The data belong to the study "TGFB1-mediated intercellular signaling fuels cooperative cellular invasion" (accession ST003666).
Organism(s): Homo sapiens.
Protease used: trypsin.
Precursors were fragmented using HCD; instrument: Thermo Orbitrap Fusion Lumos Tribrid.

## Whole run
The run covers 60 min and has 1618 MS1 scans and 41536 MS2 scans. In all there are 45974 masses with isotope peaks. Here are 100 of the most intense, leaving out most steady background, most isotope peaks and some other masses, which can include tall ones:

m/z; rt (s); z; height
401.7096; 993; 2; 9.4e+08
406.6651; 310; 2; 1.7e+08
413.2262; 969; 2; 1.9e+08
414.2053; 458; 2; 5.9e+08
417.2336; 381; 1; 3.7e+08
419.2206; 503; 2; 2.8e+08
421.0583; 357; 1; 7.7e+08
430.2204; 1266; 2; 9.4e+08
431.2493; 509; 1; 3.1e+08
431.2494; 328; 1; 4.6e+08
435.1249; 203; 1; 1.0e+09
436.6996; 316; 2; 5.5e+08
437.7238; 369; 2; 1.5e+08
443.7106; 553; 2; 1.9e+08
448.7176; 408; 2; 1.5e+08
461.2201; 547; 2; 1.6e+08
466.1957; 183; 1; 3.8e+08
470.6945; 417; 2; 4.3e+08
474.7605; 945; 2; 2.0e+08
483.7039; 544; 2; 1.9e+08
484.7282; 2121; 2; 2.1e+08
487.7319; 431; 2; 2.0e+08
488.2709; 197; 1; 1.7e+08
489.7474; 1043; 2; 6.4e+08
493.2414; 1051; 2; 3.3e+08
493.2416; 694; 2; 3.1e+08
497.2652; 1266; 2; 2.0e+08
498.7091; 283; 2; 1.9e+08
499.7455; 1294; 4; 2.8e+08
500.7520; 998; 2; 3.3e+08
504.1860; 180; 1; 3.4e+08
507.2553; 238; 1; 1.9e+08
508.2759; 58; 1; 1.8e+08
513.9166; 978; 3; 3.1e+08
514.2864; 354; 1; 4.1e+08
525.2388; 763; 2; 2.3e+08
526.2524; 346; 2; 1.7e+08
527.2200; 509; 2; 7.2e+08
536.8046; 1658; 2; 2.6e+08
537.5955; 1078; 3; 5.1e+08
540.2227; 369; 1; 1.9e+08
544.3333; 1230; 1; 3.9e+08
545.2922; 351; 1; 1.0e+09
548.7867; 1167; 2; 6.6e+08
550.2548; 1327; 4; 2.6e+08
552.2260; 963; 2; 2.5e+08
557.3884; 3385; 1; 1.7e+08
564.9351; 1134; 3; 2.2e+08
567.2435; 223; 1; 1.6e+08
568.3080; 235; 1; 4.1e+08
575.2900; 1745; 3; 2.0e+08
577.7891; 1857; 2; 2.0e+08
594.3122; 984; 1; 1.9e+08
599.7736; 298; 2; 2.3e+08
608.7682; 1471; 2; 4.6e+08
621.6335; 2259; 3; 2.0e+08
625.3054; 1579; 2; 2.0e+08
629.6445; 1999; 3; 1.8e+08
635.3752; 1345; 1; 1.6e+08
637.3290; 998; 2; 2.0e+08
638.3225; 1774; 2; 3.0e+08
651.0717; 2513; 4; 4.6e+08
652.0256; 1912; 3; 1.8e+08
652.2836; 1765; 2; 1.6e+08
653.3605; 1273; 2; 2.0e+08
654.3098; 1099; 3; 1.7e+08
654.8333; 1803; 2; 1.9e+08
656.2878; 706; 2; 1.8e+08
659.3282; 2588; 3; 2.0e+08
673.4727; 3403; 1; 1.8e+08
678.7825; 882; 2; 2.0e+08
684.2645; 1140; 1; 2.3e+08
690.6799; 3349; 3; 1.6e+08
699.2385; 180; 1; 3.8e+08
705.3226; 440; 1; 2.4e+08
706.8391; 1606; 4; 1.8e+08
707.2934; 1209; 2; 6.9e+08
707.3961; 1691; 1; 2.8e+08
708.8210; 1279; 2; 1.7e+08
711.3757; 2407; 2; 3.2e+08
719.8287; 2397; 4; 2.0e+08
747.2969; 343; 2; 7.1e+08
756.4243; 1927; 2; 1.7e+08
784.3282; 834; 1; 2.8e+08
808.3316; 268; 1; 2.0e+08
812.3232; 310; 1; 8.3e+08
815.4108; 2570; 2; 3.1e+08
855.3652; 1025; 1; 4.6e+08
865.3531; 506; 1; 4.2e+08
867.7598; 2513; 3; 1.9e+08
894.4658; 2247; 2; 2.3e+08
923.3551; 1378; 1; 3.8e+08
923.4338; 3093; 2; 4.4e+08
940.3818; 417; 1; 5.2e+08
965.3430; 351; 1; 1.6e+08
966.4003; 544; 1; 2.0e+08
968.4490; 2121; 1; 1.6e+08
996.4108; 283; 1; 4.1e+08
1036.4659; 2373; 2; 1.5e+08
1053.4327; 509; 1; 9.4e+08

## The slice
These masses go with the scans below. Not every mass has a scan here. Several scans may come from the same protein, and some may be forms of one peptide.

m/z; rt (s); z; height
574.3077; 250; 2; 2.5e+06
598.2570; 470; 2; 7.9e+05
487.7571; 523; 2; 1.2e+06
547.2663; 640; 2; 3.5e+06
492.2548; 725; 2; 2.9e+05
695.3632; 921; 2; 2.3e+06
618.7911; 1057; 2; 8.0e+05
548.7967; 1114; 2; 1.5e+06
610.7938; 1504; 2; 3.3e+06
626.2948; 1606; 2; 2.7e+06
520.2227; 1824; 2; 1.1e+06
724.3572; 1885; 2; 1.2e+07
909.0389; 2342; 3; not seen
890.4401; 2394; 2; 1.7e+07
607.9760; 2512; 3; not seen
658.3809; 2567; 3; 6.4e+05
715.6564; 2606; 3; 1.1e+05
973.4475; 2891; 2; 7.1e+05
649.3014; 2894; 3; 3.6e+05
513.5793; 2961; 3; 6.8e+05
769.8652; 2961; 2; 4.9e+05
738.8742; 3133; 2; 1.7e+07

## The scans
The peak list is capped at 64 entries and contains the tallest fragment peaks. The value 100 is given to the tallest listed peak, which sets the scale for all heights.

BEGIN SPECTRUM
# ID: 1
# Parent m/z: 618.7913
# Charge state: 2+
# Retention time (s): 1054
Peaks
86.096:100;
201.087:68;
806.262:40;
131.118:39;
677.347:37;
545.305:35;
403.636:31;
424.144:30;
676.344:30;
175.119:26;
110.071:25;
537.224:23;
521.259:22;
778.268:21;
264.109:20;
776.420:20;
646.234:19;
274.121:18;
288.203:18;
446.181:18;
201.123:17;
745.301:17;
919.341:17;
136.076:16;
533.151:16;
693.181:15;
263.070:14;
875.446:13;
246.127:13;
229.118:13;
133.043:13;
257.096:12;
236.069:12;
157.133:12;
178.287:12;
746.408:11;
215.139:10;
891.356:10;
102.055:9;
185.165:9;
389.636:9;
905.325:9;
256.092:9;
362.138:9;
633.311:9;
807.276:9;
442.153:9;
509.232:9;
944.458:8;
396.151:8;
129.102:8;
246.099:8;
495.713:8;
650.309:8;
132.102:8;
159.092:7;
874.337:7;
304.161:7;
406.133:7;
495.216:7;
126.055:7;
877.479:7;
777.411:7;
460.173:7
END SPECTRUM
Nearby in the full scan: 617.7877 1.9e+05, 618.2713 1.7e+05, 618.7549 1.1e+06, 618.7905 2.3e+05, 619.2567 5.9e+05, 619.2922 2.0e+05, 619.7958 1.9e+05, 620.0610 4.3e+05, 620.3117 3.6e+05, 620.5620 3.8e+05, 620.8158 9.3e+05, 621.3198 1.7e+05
Fragment ions: 175.119 = y1, 304.161 = y2, 746.408 = y6, 875.446 = y7, 263.070 = b2, 362.138 = b3, 86.096 = Imm-L/I, 102.055 = Imm-E
Peptide call: M(+15.99)DVELTVEER
Estimated confidence: good

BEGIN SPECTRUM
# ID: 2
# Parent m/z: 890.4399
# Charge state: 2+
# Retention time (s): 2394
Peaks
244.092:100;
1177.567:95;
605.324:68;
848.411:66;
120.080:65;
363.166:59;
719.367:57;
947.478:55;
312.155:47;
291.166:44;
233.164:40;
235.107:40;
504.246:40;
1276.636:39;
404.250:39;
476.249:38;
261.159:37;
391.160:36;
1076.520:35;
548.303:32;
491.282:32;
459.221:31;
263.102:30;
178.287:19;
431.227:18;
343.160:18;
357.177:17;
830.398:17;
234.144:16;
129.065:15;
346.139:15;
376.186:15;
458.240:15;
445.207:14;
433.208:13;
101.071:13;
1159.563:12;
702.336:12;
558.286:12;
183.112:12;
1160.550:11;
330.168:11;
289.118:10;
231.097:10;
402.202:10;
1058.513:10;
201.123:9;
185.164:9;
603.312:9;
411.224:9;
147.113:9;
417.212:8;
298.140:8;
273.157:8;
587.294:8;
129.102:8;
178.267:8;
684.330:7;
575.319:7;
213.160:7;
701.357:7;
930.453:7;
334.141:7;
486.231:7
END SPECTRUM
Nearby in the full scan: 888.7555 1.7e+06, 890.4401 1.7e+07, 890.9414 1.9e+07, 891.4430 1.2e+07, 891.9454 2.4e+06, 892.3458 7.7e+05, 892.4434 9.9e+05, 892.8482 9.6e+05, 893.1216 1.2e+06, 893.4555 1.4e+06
Fragment ions: 147.113 = y1, 234.144 = y2, 291.166 = y3, 404.250 = y4, 491.282 = y5, 548.303 = y6, 605.324 = y7, 719.367 = y8, 848.411 = y9, 947.478 = y10, 1076.520 = y11, 1177.567 = y12, 1276.636 = y13, 129.065 = b2, 244.092 = b3, 391.160 = b4, 504.246 = b5, 603.312 = b6, 129.102 = y1-H2O, 273.157 = y3-H2O, 701.357 = y8-H2O, 702.336 = y8-NH3, 830.398 = y9-H2O, 930.453 = y10-NH3, 1058.513 = y11-H2O, 1159.563 = y12-H2O, 1160.550 = y12-NH3, 486.231 = b5-H2O, 101.071 = a2, 363.166 = a4, 476.249 = a5, 575.319 = a6, 183.112 = internal-VT-H2O, 185.164 = internal-LV-CO, 201.123 = internal-VT, 213.160 = internal-LV, 231.097 = internal-TE, 233.164 = internal-FL-CO, 235.107 = internal-DF-CO, 261.159 = internal-FL, 263.102 = internal-DF, 312.155 = internal-VTE-H2O, 330.168 = internal-VTE, 334.141 = internal-ADF, 343.160 = internal-VEN, 376.186 = internal-DFL, 120.080 = Imm-F
Peptide call: GADFLVTEVENGGSLGSK
Estimated confidence: firm

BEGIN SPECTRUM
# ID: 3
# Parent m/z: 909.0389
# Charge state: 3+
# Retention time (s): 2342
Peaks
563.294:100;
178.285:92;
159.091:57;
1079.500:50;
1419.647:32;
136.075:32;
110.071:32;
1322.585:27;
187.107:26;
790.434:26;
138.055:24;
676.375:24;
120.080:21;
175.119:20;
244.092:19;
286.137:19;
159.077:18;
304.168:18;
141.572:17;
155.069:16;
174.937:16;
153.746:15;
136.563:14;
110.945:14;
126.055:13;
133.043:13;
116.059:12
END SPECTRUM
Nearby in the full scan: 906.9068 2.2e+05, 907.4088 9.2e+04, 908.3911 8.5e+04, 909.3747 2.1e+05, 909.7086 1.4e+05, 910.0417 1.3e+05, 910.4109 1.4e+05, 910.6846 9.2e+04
Fragment ions: 175.119 = y1, 563.294 = y5, 676.375 = y6, 790.434 = y7, 1079.500 = y9, 1322.585 = y11, 1419.647 = y12, 187.107 = a2, 244.092 = internal-NE, 120.080 = Imm-F, 133.043 = Imm-C(cam), 159.091 = Imm-W
Peptide call: DVNEC(+57.02)AEGSPC(+57.02)SPGWC(+57.02)ENLPGSFR
Estimated confidence: good

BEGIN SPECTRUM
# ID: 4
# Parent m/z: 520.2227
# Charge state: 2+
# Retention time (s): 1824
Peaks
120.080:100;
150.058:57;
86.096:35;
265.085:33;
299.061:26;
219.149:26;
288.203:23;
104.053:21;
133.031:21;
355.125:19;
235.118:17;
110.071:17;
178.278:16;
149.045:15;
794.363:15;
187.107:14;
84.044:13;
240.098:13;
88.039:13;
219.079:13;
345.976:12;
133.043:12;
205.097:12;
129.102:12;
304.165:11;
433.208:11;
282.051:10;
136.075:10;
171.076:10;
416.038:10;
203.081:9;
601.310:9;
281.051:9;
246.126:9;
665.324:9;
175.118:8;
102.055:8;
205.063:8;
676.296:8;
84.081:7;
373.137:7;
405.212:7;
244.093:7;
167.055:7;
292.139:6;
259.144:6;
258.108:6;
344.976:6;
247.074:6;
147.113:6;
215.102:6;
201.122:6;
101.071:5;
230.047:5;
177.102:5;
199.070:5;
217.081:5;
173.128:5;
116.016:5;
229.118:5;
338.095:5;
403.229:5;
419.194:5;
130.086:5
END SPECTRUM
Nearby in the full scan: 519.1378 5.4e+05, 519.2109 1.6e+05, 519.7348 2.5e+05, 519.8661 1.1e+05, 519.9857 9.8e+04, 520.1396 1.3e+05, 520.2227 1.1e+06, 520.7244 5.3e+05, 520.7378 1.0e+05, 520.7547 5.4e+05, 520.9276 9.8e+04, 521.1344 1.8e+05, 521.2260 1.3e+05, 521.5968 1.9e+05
Fragment ions: 150.058 = y1, 265.085 = y2, 205.097 = b2, 304.165 = b3, 433.208 = b4, 676.296 = b6, 247.074 = y2-H2O, 177.102 = a2, 405.212 = a4, 355.125 = internal-EQD-H2O, 373.137 = internal-EQD, 84.044 = Imm-E-H2O, 88.039 = Imm-D, 101.071 = Imm-Q, 102.055 = Imm-E, 104.053 = Imm-M, 120.080 = Imm-F
Peptide call: FGVEQDVDM
Estimated confidence: firm

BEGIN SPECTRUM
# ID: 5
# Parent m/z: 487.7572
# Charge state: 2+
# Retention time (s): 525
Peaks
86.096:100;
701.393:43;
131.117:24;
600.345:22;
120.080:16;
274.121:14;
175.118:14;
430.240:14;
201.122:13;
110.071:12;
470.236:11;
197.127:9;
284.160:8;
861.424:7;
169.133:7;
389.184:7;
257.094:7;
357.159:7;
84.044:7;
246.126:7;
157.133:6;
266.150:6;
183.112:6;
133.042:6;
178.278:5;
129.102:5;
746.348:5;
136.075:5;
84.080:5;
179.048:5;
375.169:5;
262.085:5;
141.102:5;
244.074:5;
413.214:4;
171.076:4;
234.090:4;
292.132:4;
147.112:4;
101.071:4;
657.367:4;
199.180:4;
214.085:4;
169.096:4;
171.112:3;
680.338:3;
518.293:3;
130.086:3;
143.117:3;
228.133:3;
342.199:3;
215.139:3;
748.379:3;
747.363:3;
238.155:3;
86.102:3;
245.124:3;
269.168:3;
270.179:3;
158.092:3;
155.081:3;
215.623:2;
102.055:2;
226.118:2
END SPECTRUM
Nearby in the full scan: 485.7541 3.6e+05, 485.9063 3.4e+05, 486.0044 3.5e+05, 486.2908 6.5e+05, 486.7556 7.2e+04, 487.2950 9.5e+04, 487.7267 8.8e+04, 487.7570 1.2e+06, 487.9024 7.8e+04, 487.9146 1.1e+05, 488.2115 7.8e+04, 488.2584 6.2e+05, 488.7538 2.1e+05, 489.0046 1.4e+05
Fragment ions: 175.118 = y1, 430.240 = y4, 215.623 = y4++, 600.345 = y6, 701.393 = y7, 861.424 = y8, 274.121 = b2, 375.169 = b3, 158.092 = y1-NH3, 245.124 = y2-NH3, 413.214 = y4-NH3, 357.159 = b3-H2O, 246.126 = a2, 141.102 = internal-PA-CO, 143.117 = internal-IG-CO, 155.081 = internal-GP, 169.096 = internal-PA, 171.112 = internal-IG, 197.127 = internal-TI-H2O, 215.139 = internal-TI, 226.118 = internal-GPA, 234.090 = internal-C(+57.02)T-CO, 244.074 = internal-C(+57.02)T-H2O, 262.085 = internal-C(+57.02)T, 86.096 = Imm-L/I, 133.042 = Imm-C(cam)
Peptide call: IC(+57.02)TIGPASR
Estimated confidence: firm

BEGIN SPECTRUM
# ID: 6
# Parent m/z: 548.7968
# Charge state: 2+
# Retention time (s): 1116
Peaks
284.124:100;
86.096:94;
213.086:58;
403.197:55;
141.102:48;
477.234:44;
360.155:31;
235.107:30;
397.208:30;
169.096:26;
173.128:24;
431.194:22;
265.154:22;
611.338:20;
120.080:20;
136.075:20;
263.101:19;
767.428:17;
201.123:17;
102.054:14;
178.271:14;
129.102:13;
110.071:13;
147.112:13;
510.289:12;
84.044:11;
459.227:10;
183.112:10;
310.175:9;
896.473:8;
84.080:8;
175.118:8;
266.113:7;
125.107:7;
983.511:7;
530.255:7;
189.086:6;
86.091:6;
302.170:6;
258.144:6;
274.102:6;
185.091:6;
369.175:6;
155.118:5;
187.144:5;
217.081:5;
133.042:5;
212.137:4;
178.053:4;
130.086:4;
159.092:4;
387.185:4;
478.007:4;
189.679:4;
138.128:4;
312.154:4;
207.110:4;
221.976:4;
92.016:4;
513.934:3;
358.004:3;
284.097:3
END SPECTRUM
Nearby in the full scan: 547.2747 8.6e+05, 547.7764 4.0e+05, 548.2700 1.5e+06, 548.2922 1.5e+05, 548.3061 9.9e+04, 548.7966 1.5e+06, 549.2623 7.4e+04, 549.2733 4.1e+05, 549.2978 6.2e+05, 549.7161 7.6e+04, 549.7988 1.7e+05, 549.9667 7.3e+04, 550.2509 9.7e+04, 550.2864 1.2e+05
Fragment ions: 147.112 = y1, 310.175 = y2, 397.208 = y3, 510.289 = y4, 611.338 = y5, 767.428 = y7, 896.473 = y8, 983.511 = y9, 201.123 = b2, 387.185 = b4, 129.102 = y1-H2O, 130.086 = y1-NH3, 183.112 = b2-H2O, 312.154 = b3-H2O, 369.175 = b4-H2O, 173.128 = a2, 302.170 = a3, 258.144 = internal-GVT, 274.102 = internal-SEG, 84.044 = Imm-E-H2O, 84.080 = Imm-K-NH3, 86.096 = Imm-L/I, 102.054 = Imm-E, 136.075 = Imm-Y
Peptide call: LSEGVTISYK
Estimated confidence: firm

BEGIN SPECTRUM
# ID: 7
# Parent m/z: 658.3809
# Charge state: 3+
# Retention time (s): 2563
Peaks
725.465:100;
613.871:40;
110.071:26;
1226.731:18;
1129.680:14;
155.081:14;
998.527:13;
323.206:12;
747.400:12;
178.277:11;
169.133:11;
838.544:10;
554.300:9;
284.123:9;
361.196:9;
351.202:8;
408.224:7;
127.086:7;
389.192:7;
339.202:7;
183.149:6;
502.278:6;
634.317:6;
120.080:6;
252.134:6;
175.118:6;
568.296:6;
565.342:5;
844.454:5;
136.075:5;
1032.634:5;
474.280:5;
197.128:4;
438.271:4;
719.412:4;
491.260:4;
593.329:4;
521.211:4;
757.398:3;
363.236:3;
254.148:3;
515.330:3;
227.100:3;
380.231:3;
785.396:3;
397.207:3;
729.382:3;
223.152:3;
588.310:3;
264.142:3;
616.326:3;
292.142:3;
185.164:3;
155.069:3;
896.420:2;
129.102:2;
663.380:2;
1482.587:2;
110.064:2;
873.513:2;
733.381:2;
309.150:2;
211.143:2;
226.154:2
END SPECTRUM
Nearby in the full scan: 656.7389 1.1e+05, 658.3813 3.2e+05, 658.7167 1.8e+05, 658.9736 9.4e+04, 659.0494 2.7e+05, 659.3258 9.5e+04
Fragment ions: 175.118 = y1, 515.330 = y4, 725.465 = y6, 363.236 = y6++, 838.544 = y7, 1032.634 = y9, 1129.680 = y10, 565.342 = y10++, 1226.731 = y11, 613.871 = y11++, 155.081 = b2, 252.134 = b3, 351.202 = b4, 408.224 = b5, 634.317 = b7, 747.400 = b8, 844.454 = b9, 998.527 = b11, 568.296 = b12++, 127.086 = a2, 323.206 = a4, 380.231 = a5, 169.133 = internal-PV-CO, 183.149 = internal-LP-CO, 197.128 = internal-PV, 211.143 = internal-LP, 227.100 = internal-PE, 254.148 = internal-GPV, 284.123 = internal-GPE, 292.142 = internal-PGH, 339.202 = internal-PIQ, 389.192 = internal-PPGH, 397.207 = internal-GPEL, 438.271 = internal-PIQV, 502.278 = internal-PPGHI, 593.329 = internal-PVGPEL, 110.071 = Imm-H
Peptide call: PGPVGPELPPGHIPIQVIR
Estimated confidence: good

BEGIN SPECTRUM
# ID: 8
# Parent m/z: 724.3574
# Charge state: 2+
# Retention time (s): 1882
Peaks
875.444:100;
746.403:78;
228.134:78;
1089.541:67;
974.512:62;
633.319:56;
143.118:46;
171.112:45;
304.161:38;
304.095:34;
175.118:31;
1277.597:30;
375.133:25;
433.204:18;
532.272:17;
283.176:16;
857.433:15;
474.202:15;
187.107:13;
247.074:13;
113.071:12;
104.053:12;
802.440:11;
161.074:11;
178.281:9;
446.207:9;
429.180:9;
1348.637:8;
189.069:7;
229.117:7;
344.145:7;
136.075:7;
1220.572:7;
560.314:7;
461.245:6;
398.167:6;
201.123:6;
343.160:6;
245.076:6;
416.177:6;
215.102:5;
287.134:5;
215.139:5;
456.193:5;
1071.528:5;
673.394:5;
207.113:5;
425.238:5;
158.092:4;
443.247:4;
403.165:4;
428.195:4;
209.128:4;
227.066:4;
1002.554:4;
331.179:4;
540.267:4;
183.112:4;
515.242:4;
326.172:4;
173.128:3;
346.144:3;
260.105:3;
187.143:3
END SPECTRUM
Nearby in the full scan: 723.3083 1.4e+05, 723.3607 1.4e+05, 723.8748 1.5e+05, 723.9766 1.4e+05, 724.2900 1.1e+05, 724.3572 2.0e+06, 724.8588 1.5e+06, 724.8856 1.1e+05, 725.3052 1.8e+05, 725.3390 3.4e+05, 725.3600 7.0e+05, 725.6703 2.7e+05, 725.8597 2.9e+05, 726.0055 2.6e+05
Compared with scan 1, this peptide measures about 211.13 Da heavier. Recurring here: that scan's y1, y2, y6 and y7. Shifted by that mass: scan 1's b2 to 474.202 (b5 here).
Fragment ions: 175.118 = y1, 304.161 = y2, 433.204 = y3, 532.272 = y4, 633.319 = y5, 746.403 = y6, 875.444 = y7, 974.512 = y8, 1089.541 = y9, 1220.572 = y10, 1277.597 = y11, 1348.637 = y12, 171.112 = b2, 228.134 = b3, 474.202 = b5, 158.092 = y1-NH3, 287.134 = y2-NH3, 416.177 = y3-NH3, 515.242 = y4-NH3, 857.433 = y7-H2O, 1071.528 = y9-H2O, 456.193 = b5-H2O, 143.118 = a2, 446.207 = a5, 161.074 = internal-GM-CO, 173.128 = internal-TV-CO, 183.112 = internal-TV-H2O, 187.107 = internal-DV-CO, 187.143 = internal-LT-CO, 189.069 = internal-GM, 201.123 = internal-TV, 215.102 = internal-DV, 215.139 = internal-LT, 229.117 = internal-VE, 247.074 = internal-MD, 260.105 = internal-AGM, 304.095 = internal-GMD, 344.145 = internal-DVE, 346.144 = internal-MDV, 375.133 = internal-AGMD, 403.165 = internal-GMDV, 443.247 = internal-VELT, 104.053 = Imm-M
Peptide call: VAGMDVELTVEER
Estimated confidence: firm

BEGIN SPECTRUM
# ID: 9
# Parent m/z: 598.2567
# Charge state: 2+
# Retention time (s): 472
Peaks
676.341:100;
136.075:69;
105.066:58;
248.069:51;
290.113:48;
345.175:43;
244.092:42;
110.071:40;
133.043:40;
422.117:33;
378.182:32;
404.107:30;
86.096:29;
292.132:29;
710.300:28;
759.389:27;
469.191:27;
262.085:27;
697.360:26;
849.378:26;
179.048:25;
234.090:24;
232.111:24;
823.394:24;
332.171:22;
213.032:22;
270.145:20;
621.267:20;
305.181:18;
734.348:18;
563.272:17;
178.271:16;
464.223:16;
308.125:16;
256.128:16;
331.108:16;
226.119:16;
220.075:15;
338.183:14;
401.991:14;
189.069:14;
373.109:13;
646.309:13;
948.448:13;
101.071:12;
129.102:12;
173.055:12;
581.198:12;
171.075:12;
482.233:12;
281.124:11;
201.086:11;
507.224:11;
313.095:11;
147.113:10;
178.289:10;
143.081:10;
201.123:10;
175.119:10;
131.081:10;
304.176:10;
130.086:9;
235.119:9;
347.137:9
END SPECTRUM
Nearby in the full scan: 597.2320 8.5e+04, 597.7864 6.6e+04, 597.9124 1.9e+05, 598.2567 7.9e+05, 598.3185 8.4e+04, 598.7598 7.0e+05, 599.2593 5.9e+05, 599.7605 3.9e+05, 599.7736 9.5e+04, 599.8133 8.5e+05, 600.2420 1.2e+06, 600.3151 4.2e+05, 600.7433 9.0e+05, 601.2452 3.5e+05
Fragment ions: 147.113 = y1, 378.182 = y3, 507.224 = y4, 621.267 = y5, 734.348 = y6, 849.378 = y7, 948.448 = y8, 248.069 = b2, 347.137 = b3, 129.102 = y1-H2O, 130.086 = y1-NH3, 201.123 = y2-NH3, 220.075 = a2, 86.096 = Imm-L/I, 133.043 = Imm-C(cam)
Peptide call: SC(+57.02)VDLNEC(+57.02)AK
Estimated confidence: firm

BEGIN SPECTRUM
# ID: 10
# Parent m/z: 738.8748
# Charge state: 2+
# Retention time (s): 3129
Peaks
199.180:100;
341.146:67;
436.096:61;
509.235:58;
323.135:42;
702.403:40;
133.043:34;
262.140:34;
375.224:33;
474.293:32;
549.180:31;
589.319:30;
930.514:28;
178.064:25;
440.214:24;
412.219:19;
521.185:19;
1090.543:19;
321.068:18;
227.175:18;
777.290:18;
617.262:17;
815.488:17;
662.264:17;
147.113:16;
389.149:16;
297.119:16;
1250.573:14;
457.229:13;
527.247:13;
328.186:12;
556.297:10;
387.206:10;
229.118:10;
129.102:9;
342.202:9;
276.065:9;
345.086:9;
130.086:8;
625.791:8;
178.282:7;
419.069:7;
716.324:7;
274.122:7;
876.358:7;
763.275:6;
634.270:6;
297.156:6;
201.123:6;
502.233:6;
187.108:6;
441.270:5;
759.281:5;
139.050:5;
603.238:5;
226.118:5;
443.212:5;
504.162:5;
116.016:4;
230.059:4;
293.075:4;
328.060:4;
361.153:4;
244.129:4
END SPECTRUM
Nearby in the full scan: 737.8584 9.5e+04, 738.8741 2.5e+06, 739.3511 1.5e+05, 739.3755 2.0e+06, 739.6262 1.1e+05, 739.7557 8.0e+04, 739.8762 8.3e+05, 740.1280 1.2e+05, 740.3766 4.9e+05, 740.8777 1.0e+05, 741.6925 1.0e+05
Fragment ions: 147.113 = y1, 262.140 = y2, 375.224 = y3, 474.293 = y4, 589.319 = y5, 702.403 = y6, 815.488 = y7, 930.514 = y8, 1090.543 = y9, 1250.573 = y10, 625.791 = y10++, 227.175 = b2, 387.206 = b3, 662.264 = b5, 129.102 = y1-H2O, 130.086 = y1-NH3, 244.129 = y2-H2O, 199.180 = a2, 634.270 = a5, 328.186 = internal-LDV, 342.202 = internal-DIL, 389.149 = internal-C(+57.02)DI, 436.096 = internal-C(+57.02)C(+57.02)D, 441.270 = internal-ILDV, 443.212 = internal-DVLD, 457.229 = internal-DILD, 502.233 = internal-C(+57.02)DIL, 549.180 = internal-IC(+57.02)C(+57.02)D, 133.043 = Imm-C(cam)
Peptide call: LIC(+57.02)C(+57.02)DILDVLDK
Estimated confidence: firm

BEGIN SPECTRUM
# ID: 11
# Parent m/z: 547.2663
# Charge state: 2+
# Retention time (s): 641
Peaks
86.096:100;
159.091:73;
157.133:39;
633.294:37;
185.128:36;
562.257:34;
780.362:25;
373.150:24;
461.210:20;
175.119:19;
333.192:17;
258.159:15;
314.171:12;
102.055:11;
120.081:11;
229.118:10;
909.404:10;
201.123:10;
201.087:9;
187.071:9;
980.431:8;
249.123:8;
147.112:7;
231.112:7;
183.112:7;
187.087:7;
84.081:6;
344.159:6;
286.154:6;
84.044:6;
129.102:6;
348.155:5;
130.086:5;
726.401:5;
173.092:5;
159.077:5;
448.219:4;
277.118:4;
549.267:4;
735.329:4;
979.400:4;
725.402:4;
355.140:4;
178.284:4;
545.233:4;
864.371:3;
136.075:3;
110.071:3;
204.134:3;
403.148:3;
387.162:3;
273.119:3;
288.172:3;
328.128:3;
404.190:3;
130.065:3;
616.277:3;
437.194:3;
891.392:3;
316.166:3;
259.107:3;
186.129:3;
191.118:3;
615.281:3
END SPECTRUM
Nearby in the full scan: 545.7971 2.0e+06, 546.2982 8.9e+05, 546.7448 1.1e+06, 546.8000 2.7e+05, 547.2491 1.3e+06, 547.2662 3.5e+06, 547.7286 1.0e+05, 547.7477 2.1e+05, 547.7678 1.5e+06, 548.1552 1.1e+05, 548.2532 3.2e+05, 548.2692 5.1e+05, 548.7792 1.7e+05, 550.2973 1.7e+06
Fragment ions: 175.119 = y1, 404.190 = y3, 461.210 = y4, 562.257 = y5, 633.294 = y6, 780.362 = y7, 909.404 = y8, 185.128 = b2, 314.171 = b3, 273.119 = y2-NH3, 387.162 = y3-NH3, 545.233 = y5-NH3, 615.281 = y6-H2O, 891.392 = y8-H2O, 157.133 = a2, 159.077 = internal-TG, 173.092 = internal-AT, 201.087 = internal-AE, 249.123 = internal-EF-CO, 259.107 = internal-EF-H2O, 277.118 = internal-EF, 344.159 = internal-ATGN, 348.155 = internal-AEF, 84.044 = Imm-E-H2O, 86.096 = Imm-L/I, 102.055 = Imm-E, 120.081 = Imm-F
Peptide call: LAEFATGNDR
Estimated confidence: firm

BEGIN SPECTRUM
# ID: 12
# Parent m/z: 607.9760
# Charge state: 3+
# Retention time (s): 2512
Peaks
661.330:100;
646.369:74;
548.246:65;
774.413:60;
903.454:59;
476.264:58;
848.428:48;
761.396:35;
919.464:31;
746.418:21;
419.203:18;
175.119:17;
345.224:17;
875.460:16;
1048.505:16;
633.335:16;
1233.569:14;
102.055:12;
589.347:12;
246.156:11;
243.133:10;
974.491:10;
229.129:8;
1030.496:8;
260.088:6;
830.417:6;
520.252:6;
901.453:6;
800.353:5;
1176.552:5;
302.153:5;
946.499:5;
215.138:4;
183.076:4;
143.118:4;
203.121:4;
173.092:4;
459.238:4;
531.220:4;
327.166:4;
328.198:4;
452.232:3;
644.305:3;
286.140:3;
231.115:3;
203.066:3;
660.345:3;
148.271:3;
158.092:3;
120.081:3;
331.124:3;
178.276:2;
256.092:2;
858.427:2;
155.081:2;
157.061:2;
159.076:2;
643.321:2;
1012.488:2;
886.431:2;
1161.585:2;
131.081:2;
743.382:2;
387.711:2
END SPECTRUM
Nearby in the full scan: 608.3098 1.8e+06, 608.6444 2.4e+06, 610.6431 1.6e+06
Fragment ions: 175.119 = y1, 246.156 = y2, 345.224 = y3, 476.264 = y4, 589.347 = y5, 646.369 = y6, 761.396 = y7, 848.428 = y8, 919.464 = y9, 1048.505 = y10, 1161.585 = y11, 419.203 = b3, 548.246 = b4, 661.330 = b5, 774.413 = b6, 387.711 = b6++, 903.454 = b7, 452.232 = b7++, 974.491 = b8, 1176.552 = b10, 1233.569 = b11, 158.092 = y1-NH3, 229.129 = y2-NH3, 328.198 = y3-NH3, 459.238 = y4-NH3, 743.382 = y7-H2O, 830.417 = y8-H2O, 901.453 = y9-H2O, 1030.496 = y10-H2O, 531.220 = b4-NH3, 643.321 = b5-H2O, 644.305 = b5-NH3, 886.431 = b7-NH3, 520.252 = a4, 633.335 = a5, 746.418 = a6, 875.460 = a7, 946.499 = a8, 131.081 = internal-AS-CO, 159.076 = internal-AS, 203.066 = internal-SD, 203.121 = internal-MV-CO, 215.138 = internal-EI-CO, 231.115 = internal-MV, 243.133 = internal-EI, 260.088 = internal-SDG, 286.140 = internal-DGI, 302.153 = internal-GIM, 331.124 = internal-ASDG, 102.055 = Imm-E, 120.081 = Imm-F
Peptide call: RFDEILEASDGIMVAR
Estimated confidence: firm

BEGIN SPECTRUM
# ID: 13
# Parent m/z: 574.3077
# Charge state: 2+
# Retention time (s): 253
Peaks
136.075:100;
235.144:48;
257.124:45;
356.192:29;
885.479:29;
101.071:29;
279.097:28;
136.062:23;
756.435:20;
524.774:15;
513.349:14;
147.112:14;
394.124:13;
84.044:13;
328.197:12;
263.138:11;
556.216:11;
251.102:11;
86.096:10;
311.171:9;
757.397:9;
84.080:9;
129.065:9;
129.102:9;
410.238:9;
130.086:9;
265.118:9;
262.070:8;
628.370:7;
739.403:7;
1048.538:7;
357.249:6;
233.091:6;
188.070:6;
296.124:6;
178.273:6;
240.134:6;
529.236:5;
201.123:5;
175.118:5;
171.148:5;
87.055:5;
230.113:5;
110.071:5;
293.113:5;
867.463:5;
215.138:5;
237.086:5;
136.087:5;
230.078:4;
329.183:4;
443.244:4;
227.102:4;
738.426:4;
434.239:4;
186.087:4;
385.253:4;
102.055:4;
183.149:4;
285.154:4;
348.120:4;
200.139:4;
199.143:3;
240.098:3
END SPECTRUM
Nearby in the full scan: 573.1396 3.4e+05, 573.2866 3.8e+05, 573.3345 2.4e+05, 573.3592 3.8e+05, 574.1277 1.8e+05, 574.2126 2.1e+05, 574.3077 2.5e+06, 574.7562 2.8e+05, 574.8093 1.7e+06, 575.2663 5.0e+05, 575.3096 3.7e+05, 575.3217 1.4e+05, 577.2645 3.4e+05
Fragment ions: 147.112 = y1, 357.249 = y3, 513.349 = y4, 756.435 = y6, 885.479 = y7, 443.244 = y7++, 1048.538 = y8, 524.774 = y8++, 263.138 = b2, 129.102 = y1-H2O, 130.086 = y1-NH3, 738.426 = y6-H2O, 739.403 = y6-NH3, 867.463 = y7-H2O, 434.239 = y7-H2O++, 235.144 = a2, 265.118 = internal-YE-CO, 293.113 = internal-YE, 529.236 = internal-EQDR, 84.044 = Imm-E-H2O, 84.080 = Imm-K-NH3, 86.096 = Imm-L/I, 101.071 = Imm-Q, 102.055 = Imm-E, 136.075 = Imm-Y
Peptide call: VYEQDRPLK
Estimated confidence: firm

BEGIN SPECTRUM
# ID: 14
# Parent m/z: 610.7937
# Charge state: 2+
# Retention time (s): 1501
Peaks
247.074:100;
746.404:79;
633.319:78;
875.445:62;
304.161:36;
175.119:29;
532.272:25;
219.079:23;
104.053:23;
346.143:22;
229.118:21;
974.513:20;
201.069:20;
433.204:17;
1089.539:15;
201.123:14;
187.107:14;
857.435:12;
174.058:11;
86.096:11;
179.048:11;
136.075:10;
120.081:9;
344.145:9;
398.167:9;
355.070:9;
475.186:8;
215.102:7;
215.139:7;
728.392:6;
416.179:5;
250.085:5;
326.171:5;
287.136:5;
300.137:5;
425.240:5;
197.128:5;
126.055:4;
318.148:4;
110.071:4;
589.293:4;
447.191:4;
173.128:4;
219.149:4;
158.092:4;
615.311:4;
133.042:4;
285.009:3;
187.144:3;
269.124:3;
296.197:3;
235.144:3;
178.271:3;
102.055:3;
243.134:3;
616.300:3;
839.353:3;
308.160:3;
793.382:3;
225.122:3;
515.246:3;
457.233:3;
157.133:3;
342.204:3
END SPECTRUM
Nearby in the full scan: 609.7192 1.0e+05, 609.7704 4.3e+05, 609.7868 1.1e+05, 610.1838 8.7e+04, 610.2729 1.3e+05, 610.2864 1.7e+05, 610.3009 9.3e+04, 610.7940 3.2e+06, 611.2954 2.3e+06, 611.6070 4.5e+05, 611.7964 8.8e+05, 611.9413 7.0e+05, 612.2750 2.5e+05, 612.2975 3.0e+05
Against scan 1, this peptide measures about 16.00 Da lighter. The peaks in common include scan 1's y1, y2, y6 and y7. Moved by the same mass: scan 1's b2 to 247.074, b3 to 346.143.
Fragment ions: 175.119 = y1, 304.161 = y2, 433.204 = y3, 532.272 = y4, 633.319 = y5, 746.404 = y6, 875.445 = y7, 974.513 = y8, 1089.539 = y9, 247.074 = b2, 346.143 = b3, 475.186 = b4, 158.092 = y1-NH3, 287.136 = y2-NH3, 416.179 = y3-NH3, 515.246 = y4-NH3, 615.311 = y5-H2O, 308.160 = y5-H2O++, 728.392 = y6-H2O, 857.435 = y7-H2O, 219.079 = a2, 318.148 = a3, 447.191 = a4, 173.128 = internal-TV-CO, 187.107 = internal-DV-CO, 187.144 = internal-LT-CO, 197.128 = internal-LT-H2O, 201.123 = internal-TV, 215.102 = internal-DV, 215.139 = internal-LT, 225.122 = internal-EL-H2O, 229.118 = internal-VE, 243.134 = internal-EL, 342.204 = internal-VEL, 344.145 = internal-DVE, 86.096 = Imm-L/I, 102.055 = Imm-E, 104.053 = Imm-M
Peptide call: MDVELTVEER
Estimated confidence: firm

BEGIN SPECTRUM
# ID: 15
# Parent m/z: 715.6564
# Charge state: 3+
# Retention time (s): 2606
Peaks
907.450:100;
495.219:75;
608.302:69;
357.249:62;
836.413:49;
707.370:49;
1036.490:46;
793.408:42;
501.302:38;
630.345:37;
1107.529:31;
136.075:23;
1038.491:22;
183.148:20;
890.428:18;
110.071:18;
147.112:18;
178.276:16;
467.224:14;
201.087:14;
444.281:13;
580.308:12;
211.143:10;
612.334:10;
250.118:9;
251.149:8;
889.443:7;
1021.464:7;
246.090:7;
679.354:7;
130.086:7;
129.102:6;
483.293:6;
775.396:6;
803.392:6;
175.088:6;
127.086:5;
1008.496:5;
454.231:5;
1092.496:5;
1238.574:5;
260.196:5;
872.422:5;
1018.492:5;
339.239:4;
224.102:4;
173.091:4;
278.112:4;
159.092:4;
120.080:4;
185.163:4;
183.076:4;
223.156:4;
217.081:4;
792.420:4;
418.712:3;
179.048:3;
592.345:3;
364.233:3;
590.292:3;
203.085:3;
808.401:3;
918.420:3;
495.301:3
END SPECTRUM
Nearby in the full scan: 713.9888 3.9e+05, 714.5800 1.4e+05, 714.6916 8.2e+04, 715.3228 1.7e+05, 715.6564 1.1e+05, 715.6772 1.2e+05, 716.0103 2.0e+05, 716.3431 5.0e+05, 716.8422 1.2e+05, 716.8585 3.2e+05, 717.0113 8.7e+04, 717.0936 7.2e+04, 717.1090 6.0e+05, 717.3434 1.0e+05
Fragment ions: 907.450 = y8, 454.231 = y8++, 1036.490 = y9, 1107.529 = y10, 889.443 = y8-H2O, 890.428 = y8-NH3, 1018.492 = y9-H2O, 110.071 = Imm-H
Peptide call: QDMATEHPQAEVVKQESSM
Estimated confidence: tentative

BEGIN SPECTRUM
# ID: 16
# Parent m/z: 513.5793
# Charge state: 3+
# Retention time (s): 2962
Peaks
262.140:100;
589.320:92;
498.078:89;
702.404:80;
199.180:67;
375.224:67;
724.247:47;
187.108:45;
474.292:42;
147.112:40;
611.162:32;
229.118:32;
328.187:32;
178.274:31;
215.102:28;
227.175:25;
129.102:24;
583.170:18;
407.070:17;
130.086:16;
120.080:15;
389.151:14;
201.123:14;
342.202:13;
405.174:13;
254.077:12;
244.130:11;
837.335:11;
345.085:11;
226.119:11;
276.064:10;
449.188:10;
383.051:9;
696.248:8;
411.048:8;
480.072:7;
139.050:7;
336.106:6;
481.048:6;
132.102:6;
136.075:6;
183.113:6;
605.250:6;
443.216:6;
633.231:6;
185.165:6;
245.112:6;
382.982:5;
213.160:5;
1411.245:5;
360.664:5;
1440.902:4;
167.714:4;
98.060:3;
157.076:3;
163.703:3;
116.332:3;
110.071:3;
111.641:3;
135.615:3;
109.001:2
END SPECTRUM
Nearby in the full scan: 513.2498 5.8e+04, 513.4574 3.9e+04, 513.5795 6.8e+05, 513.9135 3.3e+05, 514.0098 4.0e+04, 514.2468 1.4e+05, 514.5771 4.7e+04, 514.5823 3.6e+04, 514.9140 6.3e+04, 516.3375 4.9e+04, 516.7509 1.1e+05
Compared with scan 10, this peptide measures about 61.98 Da heavier. Recurring here: scan 10's b2, y1, y2, y3, y4, y5 and y6. Shifted by that mass: scan 10's b3 to 449.188, b5 to 724.247.
Fragment ions: 147.112 = y1, 262.140 = y2, 375.224 = y3, 474.292 = y4, 589.320 = y5, 702.404 = y6, 227.175 = b2, 449.188 = b3, 724.247 = b5, 837.335 = b6, 129.102 = y1-H2O, 130.086 = y1-NH3, 244.130 = y2-H2O, 245.112 = y2-NH3, 199.180 = a2, 696.248 = a5, 185.165 = internal-VL-CO, 187.108 = internal-DV-CO, 201.123 = internal-DI-CO, 213.160 = internal-VL, 215.102 = internal-DV, 229.118 = internal-DI, 276.064 = internal-C(+57.02)D, 328.187 = internal-LDV, 336.106 = internal-IC(+119.00), 342.202 = internal-DIL, 383.051 = internal-C(+119.00)C(+57.02), 389.151 = internal-C(+57.02)DI, 443.216 = internal-DVLD, 498.078 = internal-C(+119.00)C(+57.02)D, 611.162 = internal-IC(+119.00)C(+57.02)D
Peptide call: LIC(+119.00)C(+57.02)DILDVLDK
Estimated confidence: good

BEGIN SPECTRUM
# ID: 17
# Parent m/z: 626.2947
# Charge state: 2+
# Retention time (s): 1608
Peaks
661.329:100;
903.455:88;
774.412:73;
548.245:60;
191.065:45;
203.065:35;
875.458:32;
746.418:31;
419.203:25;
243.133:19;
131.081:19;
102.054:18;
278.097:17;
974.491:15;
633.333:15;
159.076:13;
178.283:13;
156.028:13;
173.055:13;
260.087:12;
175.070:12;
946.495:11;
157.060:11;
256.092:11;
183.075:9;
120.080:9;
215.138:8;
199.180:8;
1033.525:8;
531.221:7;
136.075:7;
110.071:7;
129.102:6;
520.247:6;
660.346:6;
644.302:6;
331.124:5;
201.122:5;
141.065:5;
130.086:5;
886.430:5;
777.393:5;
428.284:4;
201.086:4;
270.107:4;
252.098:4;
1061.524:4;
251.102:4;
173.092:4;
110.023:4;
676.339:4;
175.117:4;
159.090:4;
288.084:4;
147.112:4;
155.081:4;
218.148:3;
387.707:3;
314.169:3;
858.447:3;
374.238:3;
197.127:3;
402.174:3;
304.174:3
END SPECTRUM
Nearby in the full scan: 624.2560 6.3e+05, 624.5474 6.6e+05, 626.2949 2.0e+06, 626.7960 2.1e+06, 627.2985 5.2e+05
Against scan 12, this peptide measures about 570.33 Da lighter. The peaks in common include that scan's b3, b4, b5, b6, b6++, b7 and b8. Moved by the same mass: that scan's y7 to 191.065 (y2 here), y8 to 278.097 (y3 here).
Fragment ions: 191.065 = y2, 278.097 = y3, 304.174 = b2, 419.203 = b3, 548.245 = b4, 661.329 = b5, 774.412 = b6, 387.707 = b6++, 903.455 = b7, 974.491 = b8, 1061.524 = b9, 173.055 = y2-H2O, 260.087 = y3-H2O, 331.124 = y4-H2O, 402.174 = b3-NH3, 531.221 = b4-NH3, 644.302 = b5-NH3, 886.430 = b7-NH3, 520.247 = a4, 633.333 = a5, 746.418 = a6, 875.458 = a7, 946.495 = a8, 1033.525 = a9, 131.081 = internal-AS-CO, 141.065 = internal-AS-H2O, 159.076 = internal-AS, 173.092 = internal-EA-CO, 175.070 = internal-SD-CO, 183.075 = internal-EA-H2O, 201.086 = internal-EA, 203.065 = internal-SD, 215.138 = internal-EI-CO, 243.133 = internal-EI, 314.169 = internal-LEA, 102.054 = Imm-E, 120.080 = Imm-F
Peptide call: RFDEILEASDG
Estimated confidence: firm

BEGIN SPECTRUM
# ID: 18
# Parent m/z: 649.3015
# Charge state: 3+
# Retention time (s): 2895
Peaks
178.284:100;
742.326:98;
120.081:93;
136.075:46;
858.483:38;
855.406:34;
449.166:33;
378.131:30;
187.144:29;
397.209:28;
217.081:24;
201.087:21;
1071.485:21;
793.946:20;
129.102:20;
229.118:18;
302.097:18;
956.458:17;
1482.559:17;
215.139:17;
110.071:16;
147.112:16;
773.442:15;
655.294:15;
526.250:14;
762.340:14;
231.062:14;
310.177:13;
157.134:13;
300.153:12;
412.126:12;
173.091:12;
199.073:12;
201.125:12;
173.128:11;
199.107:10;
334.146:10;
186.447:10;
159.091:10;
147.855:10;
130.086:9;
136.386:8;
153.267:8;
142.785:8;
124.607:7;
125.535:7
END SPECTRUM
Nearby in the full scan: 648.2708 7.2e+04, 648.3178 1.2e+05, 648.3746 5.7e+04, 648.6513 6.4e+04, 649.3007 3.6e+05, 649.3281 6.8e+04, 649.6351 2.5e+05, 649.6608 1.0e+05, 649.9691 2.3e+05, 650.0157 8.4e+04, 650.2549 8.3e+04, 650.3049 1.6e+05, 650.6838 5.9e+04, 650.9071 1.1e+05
Fragment ions: 147.112 = y1, 310.177 = y2, 397.209 = y3, 199.107 = y3++, 526.250 = y4, 655.294 = y5, 742.326 = y6, 855.406 = y7, 956.458 = y8, 1071.485 = y9, 378.131 = b3, 449.166 = b4, 762.340 = b7, 129.102 = y1-H2O, 130.086 = y1-NH3, 173.091 = internal-AE-CO, 173.128 = internal-LS-CO, 187.144 = internal-TL-CO, 199.073 = internal-DT-H2O, 201.087 = internal-AE, 201.125 = internal-LS, 215.139 = internal-TL, 217.081 = internal-DT, 229.118 = internal-LD, 231.062 = internal-DD, 300.153 = internal-DAI, 302.097 = internal-DDA, 120.081 = Imm-F, 136.075 = Imm-Y
Peptide call: FDDAIAELDTLSEESYK
Estimated confidence: firm

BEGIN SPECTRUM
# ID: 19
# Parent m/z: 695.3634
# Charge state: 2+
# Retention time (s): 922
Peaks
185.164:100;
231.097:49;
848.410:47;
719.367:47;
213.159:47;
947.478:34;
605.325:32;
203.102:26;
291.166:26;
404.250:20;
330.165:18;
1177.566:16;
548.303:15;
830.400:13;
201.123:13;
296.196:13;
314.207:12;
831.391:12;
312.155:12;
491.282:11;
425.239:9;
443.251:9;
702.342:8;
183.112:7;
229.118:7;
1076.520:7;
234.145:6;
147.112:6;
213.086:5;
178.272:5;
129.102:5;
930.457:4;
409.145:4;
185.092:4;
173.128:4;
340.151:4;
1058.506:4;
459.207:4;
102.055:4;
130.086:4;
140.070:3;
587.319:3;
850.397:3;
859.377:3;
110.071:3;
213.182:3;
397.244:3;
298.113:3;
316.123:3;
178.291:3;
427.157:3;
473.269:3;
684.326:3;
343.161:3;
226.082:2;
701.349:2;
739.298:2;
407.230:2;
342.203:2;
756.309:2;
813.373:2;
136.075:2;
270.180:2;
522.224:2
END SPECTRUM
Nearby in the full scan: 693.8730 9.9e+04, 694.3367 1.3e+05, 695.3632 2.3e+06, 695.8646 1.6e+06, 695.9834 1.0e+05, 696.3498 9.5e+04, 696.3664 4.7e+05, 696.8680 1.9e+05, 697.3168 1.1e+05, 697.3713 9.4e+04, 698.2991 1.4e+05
Compared with scan 2, this peptide measures about 390.15 Da lighter. The peaks in common include scan 2's y5, y6, y7, y8, y9, y10, y11 and y12. Moved by the same mass: scan 2's b6 to 213.159 (b2 here).
Fragment ions: 147.112 = y1, 234.145 = y2, 291.166 = y3, 404.250 = y4, 491.282 = y5, 548.303 = y6, 605.325 = y7, 719.367 = y8, 848.410 = y9, 947.478 = y10, 1076.520 = y11, 1177.566 = y12, 213.159 = b2, 314.207 = b3, 443.251 = b4, 129.102 = y1-H2O, 130.086 = y1-NH3, 473.269 = y5-H2O, 587.319 = y7-H2O, 702.342 = y8-NH3, 830.400 = y9-H2O, 831.391 = y9-NH3, 930.457 = y10-NH3, 1058.506 = y11-H2O, 296.196 = b3-H2O, 425.239 = b4-H2O, 185.164 = a2, 173.128 = internal-VT-CO, 183.112 = internal-VT-H2O, 201.123 = internal-VT, 203.102 = internal-TE-CO, 213.086 = internal-TE-H2O, 229.118 = internal-EV, 231.097 = internal-TE, 312.155 = internal-VTE-H2O, 316.123 = internal-NGGS, 330.165 = internal-VTE, 343.161 = internal-VEN, 459.207 = internal-TEVE, 102.055 = Imm-E
Peptide call: LVTEVENGGSLGSK
Estimated confidence: firm

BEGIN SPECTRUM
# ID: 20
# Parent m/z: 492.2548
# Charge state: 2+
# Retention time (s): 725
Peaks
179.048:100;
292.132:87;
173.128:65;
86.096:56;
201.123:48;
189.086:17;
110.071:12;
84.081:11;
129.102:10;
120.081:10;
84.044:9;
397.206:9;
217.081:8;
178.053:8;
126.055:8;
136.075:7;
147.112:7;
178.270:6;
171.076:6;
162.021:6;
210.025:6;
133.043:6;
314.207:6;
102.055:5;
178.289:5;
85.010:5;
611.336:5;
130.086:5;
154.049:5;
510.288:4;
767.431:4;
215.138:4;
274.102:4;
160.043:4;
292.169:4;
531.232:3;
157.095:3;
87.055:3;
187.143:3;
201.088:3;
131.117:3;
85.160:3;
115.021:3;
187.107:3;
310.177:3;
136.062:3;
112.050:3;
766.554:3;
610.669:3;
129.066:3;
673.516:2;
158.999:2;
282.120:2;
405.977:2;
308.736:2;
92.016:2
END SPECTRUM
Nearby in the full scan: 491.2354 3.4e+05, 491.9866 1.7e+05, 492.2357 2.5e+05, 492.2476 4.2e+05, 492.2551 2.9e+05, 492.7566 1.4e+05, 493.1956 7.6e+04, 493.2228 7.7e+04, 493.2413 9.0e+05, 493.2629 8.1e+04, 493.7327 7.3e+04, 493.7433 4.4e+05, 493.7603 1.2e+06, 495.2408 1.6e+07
Compared with scan 6, this peptide measures about 113.08 Da lighter. Shared peaks include scan 6's y1, y2, y3, y4, y5 and y7. Shifted by that mass: that scan's b4 to 274.102 (b3 here).
Fragment ions: 147.112 = y1, 310.177 = y2, 397.206 = y3, 510.288 = y4, 611.336 = y5, 767.431 = y7, 217.081 = b2, 274.102 = b3, 129.102 = y1-H2O, 130.086 = y1-NH3, 189.086 = a2, 314.207 = internal-VTI, 84.044 = Imm-E-H2O, 84.081 = Imm-K-NH3, 86.096 = Imm-L/I, 102.055 = Imm-E, 136.075 = Imm-Y
Peptide call: SEGVTISYK
Estimated confidence: good

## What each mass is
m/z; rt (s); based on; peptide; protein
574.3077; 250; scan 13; VYEQDRPLK; PEBP1
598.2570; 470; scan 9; SC(+57.02)VDLNEC(+57.02)AK; LTBP3
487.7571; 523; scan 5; IC(+57.02)TIGPASR; PKM
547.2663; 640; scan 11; LAEFATGNDR; YWHAE
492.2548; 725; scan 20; SEGVTISYK; ITGB1
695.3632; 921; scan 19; LVTEVENGGSLGSK; PKM
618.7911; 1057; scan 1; M(+15.99)DVELTVEER; YWHAE
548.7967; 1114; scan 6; LSEGVTISYK; ITGB1
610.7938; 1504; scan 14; MDVELTVEER; YWHAE
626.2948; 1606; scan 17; RFDEILEASDG; PKM
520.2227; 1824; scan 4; FGVEQDVDM; PKM
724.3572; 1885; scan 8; VAGMDVELTVEER; YWHAE
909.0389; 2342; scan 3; DVNEC(+57.02)AEGSPC(+57.02)SPGWC(+57.02)ENLPGSFR; LTBP3
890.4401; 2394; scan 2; GADFLVTEVENGGSLGSK; PKM
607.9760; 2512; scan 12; RFDEILEASDGIMVAR; PKM
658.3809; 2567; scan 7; PGPVGPELPPGHIPIQVIR; -
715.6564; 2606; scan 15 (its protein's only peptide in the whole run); QDMATEHPQAEVVKQESSM (uncertain); NKTR, if the peptide is right (rests on one peptide)
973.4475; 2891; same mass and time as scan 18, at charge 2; FDDAIAELDTLSEESYK; YWHAE
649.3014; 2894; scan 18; FDDAIAELDTLSEESYK; YWHAE
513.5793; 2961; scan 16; LIC(+119.00)C(+57.02)DILDVLDK; YWHAE
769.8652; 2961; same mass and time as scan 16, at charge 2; LIC(+119.00)C(+57.02)DILDVLDK; YWHAE
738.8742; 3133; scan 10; LIC(+57.02)C(+57.02)DILDVLDK; YWHAE

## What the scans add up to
- Scans 1, 8, 10, 11, 14, 16 and 18: 5 peptides of 14-3-3 protein epsilon (YWHAE, P62258). These scans cover residues 30-42, 95-106, 132-141 and 199-215 of its 255 residues.
- Scans 2, 4, 5, 12, 17 and 19: 6 peptides of Pyruvate kinase PKM (PKM, P14618). These scans cover residues 48-56, 189-206, 231-239 and 279-294 of its 531 residues.
- Scans 3 and 9: 2 peptides of Latent-transforming growth factor beta-binding protein 3 (LTBP3, Q9NS15). These scans cover residues 657-666 and 744-767 of its 1303 residues.
- Scans 6 and 20: 2 peptides of Integrin beta-1 (ITGB1, P05556). These scans cover residues 389-398 of its 798 residues.